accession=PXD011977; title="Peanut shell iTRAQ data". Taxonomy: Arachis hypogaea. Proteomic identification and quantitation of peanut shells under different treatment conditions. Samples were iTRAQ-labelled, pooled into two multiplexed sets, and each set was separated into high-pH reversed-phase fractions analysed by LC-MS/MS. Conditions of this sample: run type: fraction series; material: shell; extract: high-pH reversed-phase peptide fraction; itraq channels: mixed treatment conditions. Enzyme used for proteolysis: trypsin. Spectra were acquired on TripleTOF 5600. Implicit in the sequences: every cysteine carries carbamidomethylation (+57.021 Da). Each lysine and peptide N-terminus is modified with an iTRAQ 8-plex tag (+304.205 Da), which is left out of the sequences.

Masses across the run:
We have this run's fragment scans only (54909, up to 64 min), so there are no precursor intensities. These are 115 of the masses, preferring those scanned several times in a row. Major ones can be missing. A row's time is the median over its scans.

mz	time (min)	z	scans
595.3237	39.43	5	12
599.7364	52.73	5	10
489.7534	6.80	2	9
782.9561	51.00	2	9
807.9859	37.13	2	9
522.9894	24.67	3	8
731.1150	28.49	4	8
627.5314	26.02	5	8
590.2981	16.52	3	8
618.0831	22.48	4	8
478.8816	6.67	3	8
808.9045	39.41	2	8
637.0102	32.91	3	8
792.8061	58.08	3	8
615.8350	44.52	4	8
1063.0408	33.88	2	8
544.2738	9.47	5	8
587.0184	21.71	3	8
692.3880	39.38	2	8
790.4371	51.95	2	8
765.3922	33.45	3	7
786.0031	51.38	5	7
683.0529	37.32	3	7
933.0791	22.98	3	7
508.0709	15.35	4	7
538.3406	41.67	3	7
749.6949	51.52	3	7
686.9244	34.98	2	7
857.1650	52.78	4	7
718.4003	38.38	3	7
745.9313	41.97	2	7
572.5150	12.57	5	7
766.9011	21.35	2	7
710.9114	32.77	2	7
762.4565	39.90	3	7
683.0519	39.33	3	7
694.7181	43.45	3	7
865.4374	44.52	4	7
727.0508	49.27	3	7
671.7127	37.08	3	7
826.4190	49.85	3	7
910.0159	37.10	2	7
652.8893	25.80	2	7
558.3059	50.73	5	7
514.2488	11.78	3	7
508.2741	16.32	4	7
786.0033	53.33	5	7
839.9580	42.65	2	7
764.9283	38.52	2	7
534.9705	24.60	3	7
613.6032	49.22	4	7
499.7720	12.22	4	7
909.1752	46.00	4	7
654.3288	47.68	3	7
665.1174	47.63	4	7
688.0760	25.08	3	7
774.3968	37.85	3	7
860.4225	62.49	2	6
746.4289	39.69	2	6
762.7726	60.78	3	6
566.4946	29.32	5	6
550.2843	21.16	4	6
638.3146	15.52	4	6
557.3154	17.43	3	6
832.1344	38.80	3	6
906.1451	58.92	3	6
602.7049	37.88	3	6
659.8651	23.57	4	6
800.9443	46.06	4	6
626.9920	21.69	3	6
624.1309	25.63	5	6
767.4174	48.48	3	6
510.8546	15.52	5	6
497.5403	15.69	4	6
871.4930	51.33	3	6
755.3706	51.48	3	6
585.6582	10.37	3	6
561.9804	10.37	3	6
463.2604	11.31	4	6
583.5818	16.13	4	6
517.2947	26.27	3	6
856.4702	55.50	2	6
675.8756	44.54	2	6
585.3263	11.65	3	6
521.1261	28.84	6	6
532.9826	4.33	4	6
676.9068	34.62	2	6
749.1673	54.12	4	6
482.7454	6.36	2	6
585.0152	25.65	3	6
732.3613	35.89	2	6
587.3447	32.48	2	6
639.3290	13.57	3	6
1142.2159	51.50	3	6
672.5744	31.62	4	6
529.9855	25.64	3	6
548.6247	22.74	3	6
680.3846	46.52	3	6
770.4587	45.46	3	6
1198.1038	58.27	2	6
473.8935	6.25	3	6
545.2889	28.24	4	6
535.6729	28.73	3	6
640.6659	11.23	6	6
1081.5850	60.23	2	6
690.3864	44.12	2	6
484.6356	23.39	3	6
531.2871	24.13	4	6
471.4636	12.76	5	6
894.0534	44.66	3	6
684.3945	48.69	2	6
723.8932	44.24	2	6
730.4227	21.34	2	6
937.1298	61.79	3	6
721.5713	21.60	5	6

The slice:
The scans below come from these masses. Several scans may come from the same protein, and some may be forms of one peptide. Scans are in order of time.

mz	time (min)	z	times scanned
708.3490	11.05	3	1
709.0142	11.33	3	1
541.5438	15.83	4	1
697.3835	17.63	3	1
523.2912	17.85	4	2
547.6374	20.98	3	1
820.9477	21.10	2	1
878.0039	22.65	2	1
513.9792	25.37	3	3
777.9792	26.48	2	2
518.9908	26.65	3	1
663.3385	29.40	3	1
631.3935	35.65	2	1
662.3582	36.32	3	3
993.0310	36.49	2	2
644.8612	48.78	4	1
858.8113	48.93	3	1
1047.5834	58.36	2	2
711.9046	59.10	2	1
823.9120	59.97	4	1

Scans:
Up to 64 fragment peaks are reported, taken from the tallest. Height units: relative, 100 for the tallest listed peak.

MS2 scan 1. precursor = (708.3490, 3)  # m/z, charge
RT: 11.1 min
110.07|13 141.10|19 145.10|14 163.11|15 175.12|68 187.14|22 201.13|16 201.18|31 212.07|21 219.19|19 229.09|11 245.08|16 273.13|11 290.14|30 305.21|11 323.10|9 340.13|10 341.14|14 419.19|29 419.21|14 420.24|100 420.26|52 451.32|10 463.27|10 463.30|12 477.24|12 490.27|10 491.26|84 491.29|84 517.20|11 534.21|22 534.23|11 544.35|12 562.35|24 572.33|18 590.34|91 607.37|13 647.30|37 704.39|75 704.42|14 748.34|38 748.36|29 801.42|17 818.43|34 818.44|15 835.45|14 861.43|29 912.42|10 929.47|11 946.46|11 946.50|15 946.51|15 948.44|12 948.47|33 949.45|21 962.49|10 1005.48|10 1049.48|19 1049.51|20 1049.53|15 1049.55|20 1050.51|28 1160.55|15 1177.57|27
Peak assignments: 175.12 y1 | 290.14 y2 | 419.19 y3 | 534.21 y4 | 647.30 y5 | 748.36 y6 | 861.43 y7 | 948.47 y8 | 1049.51 y9 | 1177.57 y10 | 420.24 b1 | 491.29 b2 | 590.34 b3 | 704.39 b4 | 818.43 b5 | 946.50 b6 | 1160.55 y10-NH3 | 572.33 b3-H2O | 801.42 b5-NH3 | 929.47 b6-NH3 | 562.35 a3 | 229.09 int(NN)
Best match: DAVNNQQTSLTIDEDR
Confidence: high, 99%
Alternatives: none
Source protein: HECT-type E3 ubiquitin transferase (Ahy_B07g086471, A0A444Y9S2)

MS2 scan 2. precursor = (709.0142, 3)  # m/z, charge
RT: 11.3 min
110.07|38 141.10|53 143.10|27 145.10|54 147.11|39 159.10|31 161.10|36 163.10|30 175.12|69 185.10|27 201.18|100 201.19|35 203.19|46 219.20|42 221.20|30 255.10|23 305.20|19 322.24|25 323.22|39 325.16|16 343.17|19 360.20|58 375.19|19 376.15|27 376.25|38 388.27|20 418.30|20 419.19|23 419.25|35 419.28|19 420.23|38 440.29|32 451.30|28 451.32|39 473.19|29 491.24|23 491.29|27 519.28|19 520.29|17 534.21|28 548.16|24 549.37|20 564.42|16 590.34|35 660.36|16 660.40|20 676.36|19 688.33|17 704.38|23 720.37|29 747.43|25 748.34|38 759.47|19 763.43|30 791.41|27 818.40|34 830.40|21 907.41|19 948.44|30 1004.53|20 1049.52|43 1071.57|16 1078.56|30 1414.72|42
Peak assignments: 175.12 y1 | 419.19 y3 | 534.21 y4 | 748.34 y6 | 948.44 y8 | 1049.52 y9 | 420.23 b1 | 590.34 b3 | 704.38 b4
Best match: DAVNNQQTSLTIDEDR selected as M+2
Confidence: medium, 70%
Alternatives: DAVNN(+0.98)QQTSLTIDEDR selected as M+1 - very low, 10%; other - very low, 20%
Source protein: HECT-type E3 ubiquitin transferase (Ahy_B07g086471, A0A444Y9S2), if the peptide is right

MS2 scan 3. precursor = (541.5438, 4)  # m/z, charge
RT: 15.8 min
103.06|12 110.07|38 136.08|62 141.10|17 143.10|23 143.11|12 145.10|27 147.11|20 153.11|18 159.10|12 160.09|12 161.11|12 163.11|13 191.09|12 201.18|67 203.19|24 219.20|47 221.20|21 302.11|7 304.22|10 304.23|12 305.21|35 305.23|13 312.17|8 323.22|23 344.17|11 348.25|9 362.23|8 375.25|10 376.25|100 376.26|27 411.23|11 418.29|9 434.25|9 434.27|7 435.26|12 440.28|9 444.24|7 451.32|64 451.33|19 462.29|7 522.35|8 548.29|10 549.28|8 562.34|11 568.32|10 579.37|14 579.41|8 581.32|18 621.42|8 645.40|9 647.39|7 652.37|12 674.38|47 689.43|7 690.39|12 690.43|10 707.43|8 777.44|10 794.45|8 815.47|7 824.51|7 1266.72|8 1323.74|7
Peak assignments: 451.32 y1 | 579.37 y2 | 707.43 y3 | 794.45 y4 | 376.25 b1 | 674.38 b4 | 562.34 y2-NH3 | 690.39 y3-NH3 | 777.44 y4-NH3 | 348.25 a1 | 136.08 Imm-Y | 305.21 cleaved tag
Best match: APSNFGGSAYLSQQK
Confidence: medium, 80%
Alternatives: other - very low, 20%
Source protein: Glycosyltransferase (Ahy_A02g009525, A0A445EHA2), if the peptide is right

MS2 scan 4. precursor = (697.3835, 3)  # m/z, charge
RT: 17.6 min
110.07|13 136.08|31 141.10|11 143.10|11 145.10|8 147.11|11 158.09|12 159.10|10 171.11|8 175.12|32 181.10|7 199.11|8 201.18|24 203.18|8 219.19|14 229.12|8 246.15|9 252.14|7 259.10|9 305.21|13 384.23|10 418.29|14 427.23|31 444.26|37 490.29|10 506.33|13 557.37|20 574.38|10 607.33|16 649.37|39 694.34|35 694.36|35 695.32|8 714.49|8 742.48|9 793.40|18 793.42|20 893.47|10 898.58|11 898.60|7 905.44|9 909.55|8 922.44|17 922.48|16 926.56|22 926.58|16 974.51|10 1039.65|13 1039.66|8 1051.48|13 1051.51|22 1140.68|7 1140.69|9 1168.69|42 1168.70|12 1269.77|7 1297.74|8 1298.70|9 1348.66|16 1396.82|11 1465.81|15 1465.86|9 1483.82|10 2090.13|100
Peak assignments: 175.12 y1 | 444.26 y4 | 607.33 y5 | 694.34 y6 | 793.42 y7 | 1051.51 y9 | 1348.66 y12 | 418.29 b1 | 742.48 b4 | 926.58 b6 | 1039.66 b7 | 1168.70 b8 | 1297.74 b9 | 649.37 b9++ | 1396.82 b10 | 1483.82 b11 | 158.09 y1-NH3 | 427.23 y4-NH3 | 905.44 y8-NH3 | 557.37 b2-NH3 | 909.55 b6-NH3 | 1465.81 b11-H2O | 714.49 a4 | 898.58 a6 | 171.11 int(PT-CO) | 181.10 int(PT-H2O) | 199.11 int(PT) | 136.08 Imm-Y | 305.21 cleaved tag
Best match: LRPAPSLEEVSYPTAR
Confidence: high, 99%
Alternatives: none
Source protein: CTLH domain-containing protein (Ahy_B06g080976, A0A444YJL3)

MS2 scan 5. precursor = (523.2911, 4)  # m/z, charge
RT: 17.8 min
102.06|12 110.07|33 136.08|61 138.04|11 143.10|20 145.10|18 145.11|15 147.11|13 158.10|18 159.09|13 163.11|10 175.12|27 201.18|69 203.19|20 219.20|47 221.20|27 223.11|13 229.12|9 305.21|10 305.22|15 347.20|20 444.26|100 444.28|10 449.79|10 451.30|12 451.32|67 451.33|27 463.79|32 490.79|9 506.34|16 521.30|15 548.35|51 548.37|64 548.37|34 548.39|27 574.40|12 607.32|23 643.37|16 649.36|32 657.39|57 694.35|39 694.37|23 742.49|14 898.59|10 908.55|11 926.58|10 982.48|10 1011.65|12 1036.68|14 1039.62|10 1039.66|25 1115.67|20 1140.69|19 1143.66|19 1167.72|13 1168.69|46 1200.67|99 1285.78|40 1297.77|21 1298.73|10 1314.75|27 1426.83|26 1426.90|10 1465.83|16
The same neutral mass as scan 4, in a different charge state and at about the same time. The peaks in common include that scan's b6, b7, b8, b9++, y1, y4, y5 and y6.
Peak assignments: 175.12 y1 | 347.20 y3 | 444.26 y4 | 607.32 y5 | 694.35 y6 | 574.40 b2 | 742.49 b4 | 926.58 b6 | 463.79 b6++ | 1039.66 b7 | 1168.69 b8 | 649.36 b9++ | 908.55 b6-H2O | 1465.83 b11-H2O | 102.06 Imm-E | 136.08 Imm-Y | 305.21 cleaved tag
Best match: LRPAPSLEEVSYPTAR
Confidence: high, 99%
Alternatives: none
Source protein: CTLH domain-containing protein (Ahy_B06g080976, A0A444YJL3)

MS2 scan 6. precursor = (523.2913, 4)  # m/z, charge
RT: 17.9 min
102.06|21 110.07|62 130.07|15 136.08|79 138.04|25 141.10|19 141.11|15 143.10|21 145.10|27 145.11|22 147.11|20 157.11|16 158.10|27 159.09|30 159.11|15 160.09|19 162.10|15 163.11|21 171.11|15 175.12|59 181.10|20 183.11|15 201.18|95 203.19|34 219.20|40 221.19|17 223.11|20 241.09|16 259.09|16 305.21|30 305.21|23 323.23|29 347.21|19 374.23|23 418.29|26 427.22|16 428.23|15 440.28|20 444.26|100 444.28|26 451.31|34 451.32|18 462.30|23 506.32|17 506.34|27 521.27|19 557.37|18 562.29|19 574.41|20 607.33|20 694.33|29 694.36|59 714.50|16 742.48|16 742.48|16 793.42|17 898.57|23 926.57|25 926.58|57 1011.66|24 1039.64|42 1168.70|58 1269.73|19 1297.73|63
Same precursor as scan 5 and at about the same time. Recurring here: scan 5's b4, b6, b7, b8, y1, y3, y4 and y5.
Peak assignments: 175.12 y1 | 347.21 y3 | 444.26 y4 | 607.33 y5 | 694.36 y6 | 793.42 y7 | 418.29 b1 | 574.41 b2 | 742.48 b4 | 926.58 b6 | 1039.64 b7 | 1168.70 b8 | 1297.73 b9 | 158.10 y1-NH3 | 427.22 y4-NH3 | 557.37 b2-NH3 | 136.08 Imm-Y | 305.21 cleaved tag
Best match: LRPAPSLEEVSYPTAR
Confidence: high, 99%
Alternatives: none
Source protein: CTLH domain-containing protein (Ahy_B06g080976, A0A444YJL3)

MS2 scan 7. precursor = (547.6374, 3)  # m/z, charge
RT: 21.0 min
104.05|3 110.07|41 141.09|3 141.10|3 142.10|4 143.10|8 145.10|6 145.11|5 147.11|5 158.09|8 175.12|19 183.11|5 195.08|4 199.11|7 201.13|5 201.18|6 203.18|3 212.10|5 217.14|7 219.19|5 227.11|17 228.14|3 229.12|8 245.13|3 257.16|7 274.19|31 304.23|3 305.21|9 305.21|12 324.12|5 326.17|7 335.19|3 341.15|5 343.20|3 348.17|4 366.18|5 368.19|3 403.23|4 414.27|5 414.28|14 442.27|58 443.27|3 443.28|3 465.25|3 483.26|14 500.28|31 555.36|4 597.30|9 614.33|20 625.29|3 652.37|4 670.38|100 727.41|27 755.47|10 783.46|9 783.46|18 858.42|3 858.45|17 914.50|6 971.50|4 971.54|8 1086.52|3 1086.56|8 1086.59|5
Peak assignments: 175.12 y1 | 274.19 y2 | 403.23 y3 | 500.28 y4 | 614.33 y5 | 727.41 y6 | 858.45 y7 | 971.54 y8 | 1086.56 y9 | 442.27 b1 | 555.36 b2 | 670.38 b3 | 783.46 b4 | 914.50 b5 | 158.09 y1-NH3 | 257.16 y2-NH3 | 483.26 y4-NH3 | 597.30 y5-NH3 | 652.37 b3-H2O | 414.28 a1 | 755.47 a4 | 212.10 int(NP) | 217.14 int(LM-CO) | 228.14 int(LN) | 229.12 int(LD) | 245.13 int(LM) | 326.17 int(PEV) | 341.15 int(NPE) | 104.05 Imm-M | 110.07 Imm-H | 305.21 cleaved tag
Best match: HLDLMLNPEVR
Confidence: high, 99%
Alternatives: none
Source protein: Lysine--tRNA ligase (Ahy_A01g001534, A0A445ENV4)

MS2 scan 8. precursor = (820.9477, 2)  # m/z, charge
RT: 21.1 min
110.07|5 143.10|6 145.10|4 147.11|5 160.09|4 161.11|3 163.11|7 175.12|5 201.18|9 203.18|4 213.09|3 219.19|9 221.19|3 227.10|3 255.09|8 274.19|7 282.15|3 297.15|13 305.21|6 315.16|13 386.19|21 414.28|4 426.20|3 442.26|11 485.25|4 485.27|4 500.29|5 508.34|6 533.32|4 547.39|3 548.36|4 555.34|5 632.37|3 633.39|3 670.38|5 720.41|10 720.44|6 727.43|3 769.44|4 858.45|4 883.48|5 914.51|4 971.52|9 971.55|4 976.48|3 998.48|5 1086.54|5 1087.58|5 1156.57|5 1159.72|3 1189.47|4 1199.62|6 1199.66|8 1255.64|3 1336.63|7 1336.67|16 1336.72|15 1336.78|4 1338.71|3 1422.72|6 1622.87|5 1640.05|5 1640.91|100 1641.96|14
The same neutral mass as scan 7, in a different charge state and at about the same time. Shared peaks include scan 7's b3, b5, y1, y2, y4, y7, y8 and y9.
Peak assignments: 175.12 y1 | 274.19 y2 | 500.29 y4 | 858.45 y7 | 971.52 y8 | 1086.54 y9 | 1199.66 y10 | 670.38 b3 | 914.51 b5 | 414.28 a1 | 1640.91 parent | 110.07 Imm-H | 305.21 cleaved tag
Best match: HLDLMLNPEVR
Confidence: fairly high, 90%
Alternatives: none
Source protein: Lysine--tRNA ligase (Ahy_A01g001534, A0A445ENV4)

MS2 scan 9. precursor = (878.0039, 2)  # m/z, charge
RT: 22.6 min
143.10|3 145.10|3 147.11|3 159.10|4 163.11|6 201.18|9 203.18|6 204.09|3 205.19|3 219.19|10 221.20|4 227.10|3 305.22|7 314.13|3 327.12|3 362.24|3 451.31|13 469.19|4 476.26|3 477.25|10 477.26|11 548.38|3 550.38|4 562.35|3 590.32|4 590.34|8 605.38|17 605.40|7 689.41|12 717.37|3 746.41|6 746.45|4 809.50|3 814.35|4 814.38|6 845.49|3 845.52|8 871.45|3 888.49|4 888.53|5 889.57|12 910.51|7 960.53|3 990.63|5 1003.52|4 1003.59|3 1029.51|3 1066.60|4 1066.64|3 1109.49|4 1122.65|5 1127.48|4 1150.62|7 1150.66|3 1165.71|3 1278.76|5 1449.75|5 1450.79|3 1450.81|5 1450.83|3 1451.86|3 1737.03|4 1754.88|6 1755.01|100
Peak assignments: 451.31 y1 | 605.38 y3 | 910.51 y6 | 1066.60 y8 | 1278.76 y10 | 477.26 b2 | 590.34 b3 | 689.41 b4 | 746.45 b5 | 845.49 b6 | 1003.59 b8 | 1150.66 b9 | 562.35 a3 | 1755.01 parent
Best match: GDIVGVTGFPGK
Confidence: high, 99%
Alternatives: none
Source protein: Lysine--tRNA ligase (Ahy_A01g001534, A0A445ENV4)

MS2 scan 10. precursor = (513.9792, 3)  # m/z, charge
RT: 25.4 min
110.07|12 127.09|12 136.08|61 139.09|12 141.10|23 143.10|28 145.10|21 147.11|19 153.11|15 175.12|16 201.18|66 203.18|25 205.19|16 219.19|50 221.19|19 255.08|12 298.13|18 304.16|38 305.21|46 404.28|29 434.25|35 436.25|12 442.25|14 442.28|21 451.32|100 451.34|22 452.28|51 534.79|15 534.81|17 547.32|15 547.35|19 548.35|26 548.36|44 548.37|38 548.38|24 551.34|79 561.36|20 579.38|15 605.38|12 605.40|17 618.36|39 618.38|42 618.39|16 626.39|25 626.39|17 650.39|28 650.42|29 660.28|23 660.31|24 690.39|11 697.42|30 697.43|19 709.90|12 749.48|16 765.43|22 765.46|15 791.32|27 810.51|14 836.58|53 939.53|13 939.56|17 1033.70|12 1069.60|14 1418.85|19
Peak assignments: 451.32 y1 | 548.37 y2 | 434.25 b1 | 547.35 b2 | 618.38 b3 | 765.46 b4 | 305.21 cleaved tag
Best match: ELAFLNPK
Confidence: fairly high, 90%
Alternatives: none
Source protein: DNA gyrase subunit B (Ahy_A06g026900, A0A445CM04)

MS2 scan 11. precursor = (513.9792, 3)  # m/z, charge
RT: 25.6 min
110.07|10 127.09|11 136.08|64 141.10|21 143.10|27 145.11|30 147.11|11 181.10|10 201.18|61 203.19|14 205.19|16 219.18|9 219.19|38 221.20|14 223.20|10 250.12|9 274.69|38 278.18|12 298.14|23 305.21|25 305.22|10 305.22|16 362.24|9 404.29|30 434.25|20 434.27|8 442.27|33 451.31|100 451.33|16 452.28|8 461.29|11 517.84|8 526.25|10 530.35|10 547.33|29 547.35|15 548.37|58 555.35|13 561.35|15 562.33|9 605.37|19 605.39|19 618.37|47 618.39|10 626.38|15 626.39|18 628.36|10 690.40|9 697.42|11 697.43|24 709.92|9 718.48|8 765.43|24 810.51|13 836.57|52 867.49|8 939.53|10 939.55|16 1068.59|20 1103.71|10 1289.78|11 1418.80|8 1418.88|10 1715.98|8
Same precursor as scan 10 and at about the same time. Shared peaks include scan 10's b1, b2, b3, y1 and y2.
Peak assignments: 451.31 y1 | 548.37 y2 | 274.69 y2++ | 434.25 b1 | 547.33 b2 | 618.37 b3 | 765.43 b4 | 530.35 y2-H2O | 305.21 cleaved tag
Best match: ELAFLNPK
Confidence: high, 99%
Alternatives: none
Source protein: DNA gyrase subunit B (Ahy_A06g026900, A0A445CM04)

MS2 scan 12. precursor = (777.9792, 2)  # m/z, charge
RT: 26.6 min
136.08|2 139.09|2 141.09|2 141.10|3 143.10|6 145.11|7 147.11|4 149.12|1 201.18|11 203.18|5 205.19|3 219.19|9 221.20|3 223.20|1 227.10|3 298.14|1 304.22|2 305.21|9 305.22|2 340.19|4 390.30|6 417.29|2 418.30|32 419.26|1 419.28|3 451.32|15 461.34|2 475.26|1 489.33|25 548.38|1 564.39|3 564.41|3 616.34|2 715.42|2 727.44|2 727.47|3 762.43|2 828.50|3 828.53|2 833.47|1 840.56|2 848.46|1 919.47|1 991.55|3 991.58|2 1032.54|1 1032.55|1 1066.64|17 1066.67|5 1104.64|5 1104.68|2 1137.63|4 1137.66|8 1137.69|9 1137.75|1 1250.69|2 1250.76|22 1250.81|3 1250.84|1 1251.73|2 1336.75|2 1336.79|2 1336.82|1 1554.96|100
Peak assignments: 451.32 y1 | 564.41 y2 | 727.47 y3 | 840.56 y4 | 1066.64 y6 | 1137.69 y7 | 418.30 b1 | 489.33 b2 | 715.42 b4 | 828.53 b5 | 991.58 b6 | 1104.68 b7 | 390.30 a1 | 461.34 a2 | 298.14 int(APE) | 340.19 int(PEL) | 616.34 int(PELYL) | 136.08 Imm-Y
Best match: IAPELYLK
Confidence: high, 99%
Alternatives: none
Source protein: Lysine--tRNA ligase (Ahy_A01g001534, A0A445ENV4)

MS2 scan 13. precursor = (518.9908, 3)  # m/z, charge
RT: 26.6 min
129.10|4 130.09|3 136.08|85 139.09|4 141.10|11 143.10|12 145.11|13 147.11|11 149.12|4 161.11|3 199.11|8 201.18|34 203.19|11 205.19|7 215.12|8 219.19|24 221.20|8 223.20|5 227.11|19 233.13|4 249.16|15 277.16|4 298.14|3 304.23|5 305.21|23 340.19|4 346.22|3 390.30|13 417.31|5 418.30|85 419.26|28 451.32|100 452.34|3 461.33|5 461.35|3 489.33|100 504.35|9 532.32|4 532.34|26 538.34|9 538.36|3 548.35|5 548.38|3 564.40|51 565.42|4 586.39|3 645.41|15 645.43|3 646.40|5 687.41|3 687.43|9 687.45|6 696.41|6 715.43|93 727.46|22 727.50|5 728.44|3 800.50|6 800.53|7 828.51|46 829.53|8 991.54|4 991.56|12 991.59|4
Same neutral mass as scan 12, in a different charge state and at about the same time. The peaks in common include that scan's b1, b2, b4, b5, b6, y1, y2 and y3.
Peak assignments: 451.32 y1 | 564.40 y2 | 727.46 y3 | 418.30 b1 | 489.33 b2 | 586.39 b3 | 715.43 b4 | 828.51 b5 | 991.56 b6 | 390.30 a1 | 461.33 a2 | 687.43 a4 | 340.19 int(PEL) | 136.08 Imm-Y | 305.21 cleaved tag
Best match: IAPELYLK
Confidence: high, 99%
Alternatives: none
Source protein: Lysine--tRNA ligase (Ahy_A01g001534, A0A445ENV4)

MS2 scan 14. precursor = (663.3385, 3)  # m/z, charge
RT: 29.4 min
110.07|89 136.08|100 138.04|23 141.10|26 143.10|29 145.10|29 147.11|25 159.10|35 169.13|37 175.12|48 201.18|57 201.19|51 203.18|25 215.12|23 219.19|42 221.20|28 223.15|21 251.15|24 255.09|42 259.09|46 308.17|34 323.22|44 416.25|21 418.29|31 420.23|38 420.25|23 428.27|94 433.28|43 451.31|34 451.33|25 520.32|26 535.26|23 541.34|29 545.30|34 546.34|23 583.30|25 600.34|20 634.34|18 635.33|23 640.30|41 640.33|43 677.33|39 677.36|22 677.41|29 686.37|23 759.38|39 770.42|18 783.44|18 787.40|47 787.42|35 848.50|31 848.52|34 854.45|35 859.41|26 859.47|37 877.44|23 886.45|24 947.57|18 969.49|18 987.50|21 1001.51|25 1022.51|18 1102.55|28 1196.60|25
Peak assignments: 175.12 y1 | 545.30 y5 | 854.45 y8 | 1001.51 y9 | 1102.55 y10 | 420.25 b1 | 583.30 b2 | 640.33 b3 | 787.40 b4 | 886.45 b5 | 987.50 b6 | 969.49 b6-H2O | 110.07 Imm-H | 136.08 Imm-Y
Best match: DYGFVTFATHEAAVR
Confidence: high, 99%
Alternatives: none
Source protein: RRM domain-containing protein (Ahy_B09g095331, A0A444XDJ1)
Probably co-isolated: QEDLSYVGIHIPVGR (3+), giving 541.34 y5 | 848.50 y8 | 947.57 y9 | 1196.60 b8

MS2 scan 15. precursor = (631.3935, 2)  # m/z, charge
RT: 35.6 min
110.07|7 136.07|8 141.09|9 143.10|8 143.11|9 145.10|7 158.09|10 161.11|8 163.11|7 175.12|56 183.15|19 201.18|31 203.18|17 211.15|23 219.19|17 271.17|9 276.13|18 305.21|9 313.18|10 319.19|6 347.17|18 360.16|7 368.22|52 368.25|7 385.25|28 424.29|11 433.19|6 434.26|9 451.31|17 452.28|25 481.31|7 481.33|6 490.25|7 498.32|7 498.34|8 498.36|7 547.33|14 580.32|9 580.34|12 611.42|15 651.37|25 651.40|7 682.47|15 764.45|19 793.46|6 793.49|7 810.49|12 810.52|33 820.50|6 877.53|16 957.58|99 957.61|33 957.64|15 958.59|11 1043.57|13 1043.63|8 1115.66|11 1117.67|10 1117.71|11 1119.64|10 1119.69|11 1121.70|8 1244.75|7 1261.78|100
Peak assignments: 175.12 y1 | 385.25 y3 | 498.34 y4 | 611.42 y5 | 682.47 y6 | 810.52 y7 | 452.28 b1 | 580.34 b2 | 651.37 b3 | 764.45 b4 | 877.53 b5 | 158.09 y1-NH3 | 271.17 y2-NH3 | 368.22 y3-NH3 | 481.31 y4-NH3 | 793.49 y7-NH3 | 957.58 b6-NH3 | 424.29 a1 | 183.15 int(LP-CO) | 211.15 int(LP) | 313.18 int(QAI)
Best match: FQAILPLR
Confidence: high, 99%
Alternatives: none
Source protein: DNA gyrase subunit B (Ahy_A06g026900, A0A445CM04)

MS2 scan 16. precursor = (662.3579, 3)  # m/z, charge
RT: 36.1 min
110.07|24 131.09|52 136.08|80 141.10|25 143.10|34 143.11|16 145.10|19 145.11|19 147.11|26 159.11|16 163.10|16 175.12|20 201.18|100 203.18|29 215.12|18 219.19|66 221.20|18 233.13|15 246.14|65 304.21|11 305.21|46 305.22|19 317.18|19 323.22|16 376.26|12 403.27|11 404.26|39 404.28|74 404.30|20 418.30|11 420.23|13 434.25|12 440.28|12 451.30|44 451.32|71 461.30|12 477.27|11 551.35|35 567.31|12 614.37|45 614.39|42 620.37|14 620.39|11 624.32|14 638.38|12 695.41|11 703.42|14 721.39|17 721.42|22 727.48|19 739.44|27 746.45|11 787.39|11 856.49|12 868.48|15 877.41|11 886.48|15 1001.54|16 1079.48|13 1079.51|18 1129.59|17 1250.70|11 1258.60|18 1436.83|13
Peak assignments: 451.32 y1 | 614.39 y2 | 727.48 y3 | 856.49 y4 | 404.28 b1 | 551.35 b2 | 638.38 b3 | 739.44 b4 | 1129.59 b7 | 1258.60 b8 | 620.37 b3-H2O | 721.42 b4-H2O | 868.48 b5-H2O | 136.08 Imm-Y
Best match: VFSTFNEELYK
Confidence: high, 99%
Alternatives: none
Source protein: CTLH domain-containing protein (Ahy_B06g080976, A0A444YJL3)

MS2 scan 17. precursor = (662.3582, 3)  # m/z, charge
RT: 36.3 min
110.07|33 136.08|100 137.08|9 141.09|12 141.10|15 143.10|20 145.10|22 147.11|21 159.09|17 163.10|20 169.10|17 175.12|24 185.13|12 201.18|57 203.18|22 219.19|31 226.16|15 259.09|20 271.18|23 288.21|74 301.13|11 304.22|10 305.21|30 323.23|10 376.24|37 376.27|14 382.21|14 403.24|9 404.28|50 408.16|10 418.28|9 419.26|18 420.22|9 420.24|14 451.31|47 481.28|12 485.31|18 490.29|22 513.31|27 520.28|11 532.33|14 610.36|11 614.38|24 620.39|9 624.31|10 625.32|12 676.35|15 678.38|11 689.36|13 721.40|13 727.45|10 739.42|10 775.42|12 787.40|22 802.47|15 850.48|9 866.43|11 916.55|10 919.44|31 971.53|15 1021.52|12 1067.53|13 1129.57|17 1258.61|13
The same precursor as scan 16 and at about the same time. The peaks in common include that scan's b1, b4, b7, b8, y1 and y2.
Peak assignments: 451.31 y1 | 614.38 y2 | 404.28 b1 | 739.42 b4 | 1129.57 b7 | 1258.61 b8 | 420.24 y4-NH3++ | 721.40 b4-H2O | 136.08 Imm-Y | 305.21 cleaved tag
Best match: VFSTFNEELYK
Confidence: high, 99%
Alternatives: none
Source protein: CTLH domain-containing protein (Ahy_B06g080976, A0A444YJL3)

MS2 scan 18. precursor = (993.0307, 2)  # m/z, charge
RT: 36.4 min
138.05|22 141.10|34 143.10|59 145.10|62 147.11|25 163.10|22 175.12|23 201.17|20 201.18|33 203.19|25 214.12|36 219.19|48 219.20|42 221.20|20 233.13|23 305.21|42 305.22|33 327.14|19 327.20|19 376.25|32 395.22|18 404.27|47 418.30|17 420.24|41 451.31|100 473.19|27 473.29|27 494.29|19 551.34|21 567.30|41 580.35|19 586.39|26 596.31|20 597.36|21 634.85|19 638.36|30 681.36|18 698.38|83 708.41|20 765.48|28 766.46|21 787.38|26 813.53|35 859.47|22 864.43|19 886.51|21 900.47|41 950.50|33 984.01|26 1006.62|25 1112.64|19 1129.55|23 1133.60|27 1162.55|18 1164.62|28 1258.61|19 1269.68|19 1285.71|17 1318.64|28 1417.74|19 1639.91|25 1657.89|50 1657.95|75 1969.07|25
The same neutral mass as scan 16, at another charge and at about the same time. Recurring here: scan 16's b1, b2, b3, b8 and y1.
Peak assignments: 451.31 y1 | 404.27 b1 | 551.34 b2 | 638.36 b3 | 1258.61 b8 | 597.36 y2-NH3 | 305.21 cleaved tag
Best match: VFSTFNEELYK
Confidence: fairly high, 90%
Alternatives: none
Source protein: CTLH domain-containing protein (Ahy_B06g080976, A0A444YJL3)

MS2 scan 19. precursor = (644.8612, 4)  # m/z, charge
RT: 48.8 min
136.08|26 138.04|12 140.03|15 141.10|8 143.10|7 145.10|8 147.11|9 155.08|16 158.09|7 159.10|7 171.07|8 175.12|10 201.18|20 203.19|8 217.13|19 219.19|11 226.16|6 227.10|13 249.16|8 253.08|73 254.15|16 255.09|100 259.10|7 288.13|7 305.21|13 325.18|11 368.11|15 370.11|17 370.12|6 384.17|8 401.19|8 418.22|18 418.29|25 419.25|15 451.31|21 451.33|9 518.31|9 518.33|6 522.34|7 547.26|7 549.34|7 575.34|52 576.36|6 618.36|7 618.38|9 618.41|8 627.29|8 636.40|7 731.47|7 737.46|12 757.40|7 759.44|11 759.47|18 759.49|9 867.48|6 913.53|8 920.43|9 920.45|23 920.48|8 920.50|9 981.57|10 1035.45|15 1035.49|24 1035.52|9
Peak assignments: 451.31 y1 | 636.40 y3 | 981.57 y6 | 419.25 b2 | 518.33 b3 | 575.34 b4 | 759.47 b6 | 913.53 b8 | 618.38 y3-H2O | 867.48 y5-NH3 | 731.47 a6 | 136.08 Imm-Y
Best match: GGVGAIPGVASFYIPFTNAK selected as M+2
Confidence: medium, 80%
Alternatives: other - very low, 20%
Source protein: Benzyl alcohol O-benzoyltransferase (Ahy_B08g089998, A0A444XZD6), if the peptide is right

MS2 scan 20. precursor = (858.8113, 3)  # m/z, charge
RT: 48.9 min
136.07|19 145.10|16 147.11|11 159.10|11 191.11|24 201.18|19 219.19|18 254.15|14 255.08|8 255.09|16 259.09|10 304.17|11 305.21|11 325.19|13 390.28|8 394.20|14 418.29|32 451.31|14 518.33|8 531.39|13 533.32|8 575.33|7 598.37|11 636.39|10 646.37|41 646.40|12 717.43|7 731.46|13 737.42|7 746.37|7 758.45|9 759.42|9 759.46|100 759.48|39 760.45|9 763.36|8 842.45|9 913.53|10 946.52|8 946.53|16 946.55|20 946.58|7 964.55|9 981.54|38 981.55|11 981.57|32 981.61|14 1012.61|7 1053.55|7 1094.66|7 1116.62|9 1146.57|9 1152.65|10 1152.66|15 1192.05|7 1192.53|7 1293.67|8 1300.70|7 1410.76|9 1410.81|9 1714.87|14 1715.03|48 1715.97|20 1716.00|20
Peak assignments: 451.31 y1 | 636.39 y3 | 981.57 y6 | 1094.66 y7 | 518.33 b3 | 646.37 b5 | 759.46 b6 | 913.53 b8 | 1012.61 b9 | 964.55 y6-NH3 | 737.42 y10-H2O++ | 1152.66 b11-H2O | 731.46 a6 | 254.15 int(PGV) | 136.07 Imm-Y
Best match: GGVGAIPGVASFYIPFTNAK
Confidence: fairly high, 90%
Alternatives: none
Source protein: Benzyl alcohol O-benzoyltransferase (Ahy_B08g089998, A0A444XZD6)

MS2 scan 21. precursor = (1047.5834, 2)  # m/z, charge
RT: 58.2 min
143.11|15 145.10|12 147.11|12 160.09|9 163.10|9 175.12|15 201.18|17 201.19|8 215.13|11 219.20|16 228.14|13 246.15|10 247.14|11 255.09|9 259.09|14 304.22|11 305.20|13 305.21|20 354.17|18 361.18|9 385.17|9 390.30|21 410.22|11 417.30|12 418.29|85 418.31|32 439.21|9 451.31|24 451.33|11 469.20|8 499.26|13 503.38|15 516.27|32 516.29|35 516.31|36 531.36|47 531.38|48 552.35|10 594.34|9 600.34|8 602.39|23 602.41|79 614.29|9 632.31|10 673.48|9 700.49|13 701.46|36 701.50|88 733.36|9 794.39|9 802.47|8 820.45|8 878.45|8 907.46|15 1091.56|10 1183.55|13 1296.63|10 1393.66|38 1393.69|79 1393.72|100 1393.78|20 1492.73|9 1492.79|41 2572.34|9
Peak assignments: 175.12 y1 | 516.29 y4 | 794.39 y6 | 907.46 y7 | 1183.55 y9 | 1393.72 y11 | 1492.79 y12 | 418.29 b1 | 531.38 b2 | 602.41 b3 | 701.50 b4 | 499.26 y4-NH3 | 614.29 y5-NH3 | 390.30 a1 | 503.38 a2 | 228.14 int(VQ) | 600.34 int(PLFEL) | 305.21 cleaved tag
Best match: LLAVPLFELYDNVQR
Confidence: high, 99%
Alternatives: none
Source protein: Pre-mRNA cleavage factor Im 25 kDa subunit (Ahy_A09g042478, A0A445BFZ9)

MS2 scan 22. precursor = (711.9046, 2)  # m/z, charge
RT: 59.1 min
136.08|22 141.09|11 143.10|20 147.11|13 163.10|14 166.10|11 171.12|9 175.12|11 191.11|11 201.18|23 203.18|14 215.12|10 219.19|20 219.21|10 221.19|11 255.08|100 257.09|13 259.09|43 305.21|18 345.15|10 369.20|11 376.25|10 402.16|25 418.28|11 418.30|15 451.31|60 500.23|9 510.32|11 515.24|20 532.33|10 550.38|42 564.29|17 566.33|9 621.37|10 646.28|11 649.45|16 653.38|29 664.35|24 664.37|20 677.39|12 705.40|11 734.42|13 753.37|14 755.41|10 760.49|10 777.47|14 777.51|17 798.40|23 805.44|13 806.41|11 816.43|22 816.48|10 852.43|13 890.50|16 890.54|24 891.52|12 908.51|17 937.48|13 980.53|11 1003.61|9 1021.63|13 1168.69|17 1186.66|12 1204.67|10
Peak assignments: -
Best match: unidentified

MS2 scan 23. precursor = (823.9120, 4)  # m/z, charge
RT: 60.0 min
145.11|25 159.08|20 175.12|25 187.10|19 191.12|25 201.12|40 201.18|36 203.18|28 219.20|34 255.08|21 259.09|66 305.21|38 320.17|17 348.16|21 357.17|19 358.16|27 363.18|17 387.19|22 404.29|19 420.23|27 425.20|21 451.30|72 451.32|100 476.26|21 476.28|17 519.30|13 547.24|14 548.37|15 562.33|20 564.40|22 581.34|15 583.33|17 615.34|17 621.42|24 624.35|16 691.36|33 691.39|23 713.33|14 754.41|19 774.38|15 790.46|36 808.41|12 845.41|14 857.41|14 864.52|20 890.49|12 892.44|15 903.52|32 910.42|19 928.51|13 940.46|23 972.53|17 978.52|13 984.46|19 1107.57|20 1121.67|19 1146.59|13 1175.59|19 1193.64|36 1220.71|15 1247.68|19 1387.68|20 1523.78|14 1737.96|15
Peak assignments: 451.32 y1 | 621.42 y3 | 864.52 y5 | 562.33 b2 | 691.36 b3 | 903.52 b5 | 1247.68 b9 | 940.46 y15-H2O++ | 972.53 b6-H2O | 305.21 cleaved tag
Best match: WAEVLSADAFSAFEDAGLENNEAVK selected as M+1
Confidence: medium, 65%
Alternatives: WAEVLSADAFSAFEDAGLEN(+0.98)NEAVK - very low, 5%; other - very low, 30%
Source protein: Serine hydroxymethyltransferase (Ahy_Scaffold1g107467, A0A444WW04), if the peptide is right

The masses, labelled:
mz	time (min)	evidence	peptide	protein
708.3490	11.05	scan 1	DAVNNQQTSLTIDEDR	HECT-type E3 ubiquitin transferase (A0A444Y9S2)
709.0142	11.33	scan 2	DAVNNQQTSLTIDEDR selected as M+2 (uncertain)	HECT-type E3 ubiquitin transferase (A0A444Y9S2), if the peptide is right
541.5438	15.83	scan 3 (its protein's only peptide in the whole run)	APSNFGGSAYLSQQK (uncertain)	Glycosyltransferase (A0A445EHA2), if the peptide is right (rests on one peptide)
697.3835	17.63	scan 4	LRPAPSLEEVSYPTAR	CTLH domain-containing protein (A0A444YJL3)
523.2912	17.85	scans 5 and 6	LRPAPSLEEVSYPTAR	CTLH domain-containing protein (A0A444YJL3)
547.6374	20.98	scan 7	HLDLMLNPEVR	Lysine--tRNA ligase (A0A445ENV4)
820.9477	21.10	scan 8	HLDLMLNPEVR	Lysine--tRNA ligase (A0A445ENV4)
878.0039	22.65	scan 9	GDIVGVTGFPGK	Lysine--tRNA ligase (A0A445ENV4)
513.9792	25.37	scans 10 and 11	ELAFLNPK	DNA gyrase subunit B (A0A445CM04)
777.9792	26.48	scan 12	IAPELYLK	Lysine--tRNA ligase (A0A445ENV4)
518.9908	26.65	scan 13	IAPELYLK	Lysine--tRNA ligase (A0A445ENV4)
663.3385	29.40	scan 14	DYGFVTFATHEAAVR	RRM domain-containing protein (A0A444XDJ1)
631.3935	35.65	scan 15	FQAILPLR	DNA gyrase subunit B (A0A445CM04)
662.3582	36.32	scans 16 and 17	VFSTFNEELYK	CTLH domain-containing protein (A0A444YJL3)
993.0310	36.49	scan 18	VFSTFNEELYK	CTLH domain-containing protein (A0A444YJL3)
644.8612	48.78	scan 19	GGVGAIPGVASFYIPFTNAK selected as M+2 (uncertain)	Benzyl alcohol O-benzoyltransferase (A0A444XZD6), if the peptide is right
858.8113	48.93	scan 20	GGVGAIPGVASFYIPFTNAK	Benzyl alcohol O-benzoyltransferase (A0A444XZD6)
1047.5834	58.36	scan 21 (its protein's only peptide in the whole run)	LLAVPLFELYDNVQR	Pre-mRNA cleavage factor Im 25 kDa subunit (A0A445BFZ9) (rests on one peptide)
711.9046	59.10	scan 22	not assigned	-
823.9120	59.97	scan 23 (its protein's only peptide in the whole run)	WAEVLSADAFSAFEDAGLENNEAVK selected as M+1 (uncertain)	Serine hydroxymethyltransferase (A0A444WW04), if the peptide is right (rests on one peptide)

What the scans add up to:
- Scans 4, 5, 6, 16, 17 and 18: 2 peptides of CTLH domain-containing protein (Ahy_B06g080976, A0A444YJL3). These scans cover residues 103-113 and 311-326 of its 1130 residues.
- Scans 7, 8, 9, 12 and 13: 3 peptides of Lysine--tRNA ligase (Ahy_A01g001534, A0A445ENV4). These scans cover residues 210-221, 287-297 and 354-361 of its 632 residues.
- Scans 10, 11 and 15: 2 peptides of DNA gyrase subunit B (Ahy_A06g026900, A0A445CM04). These scans cover residues 875-882 and 1126-1133 of its 1323 residues.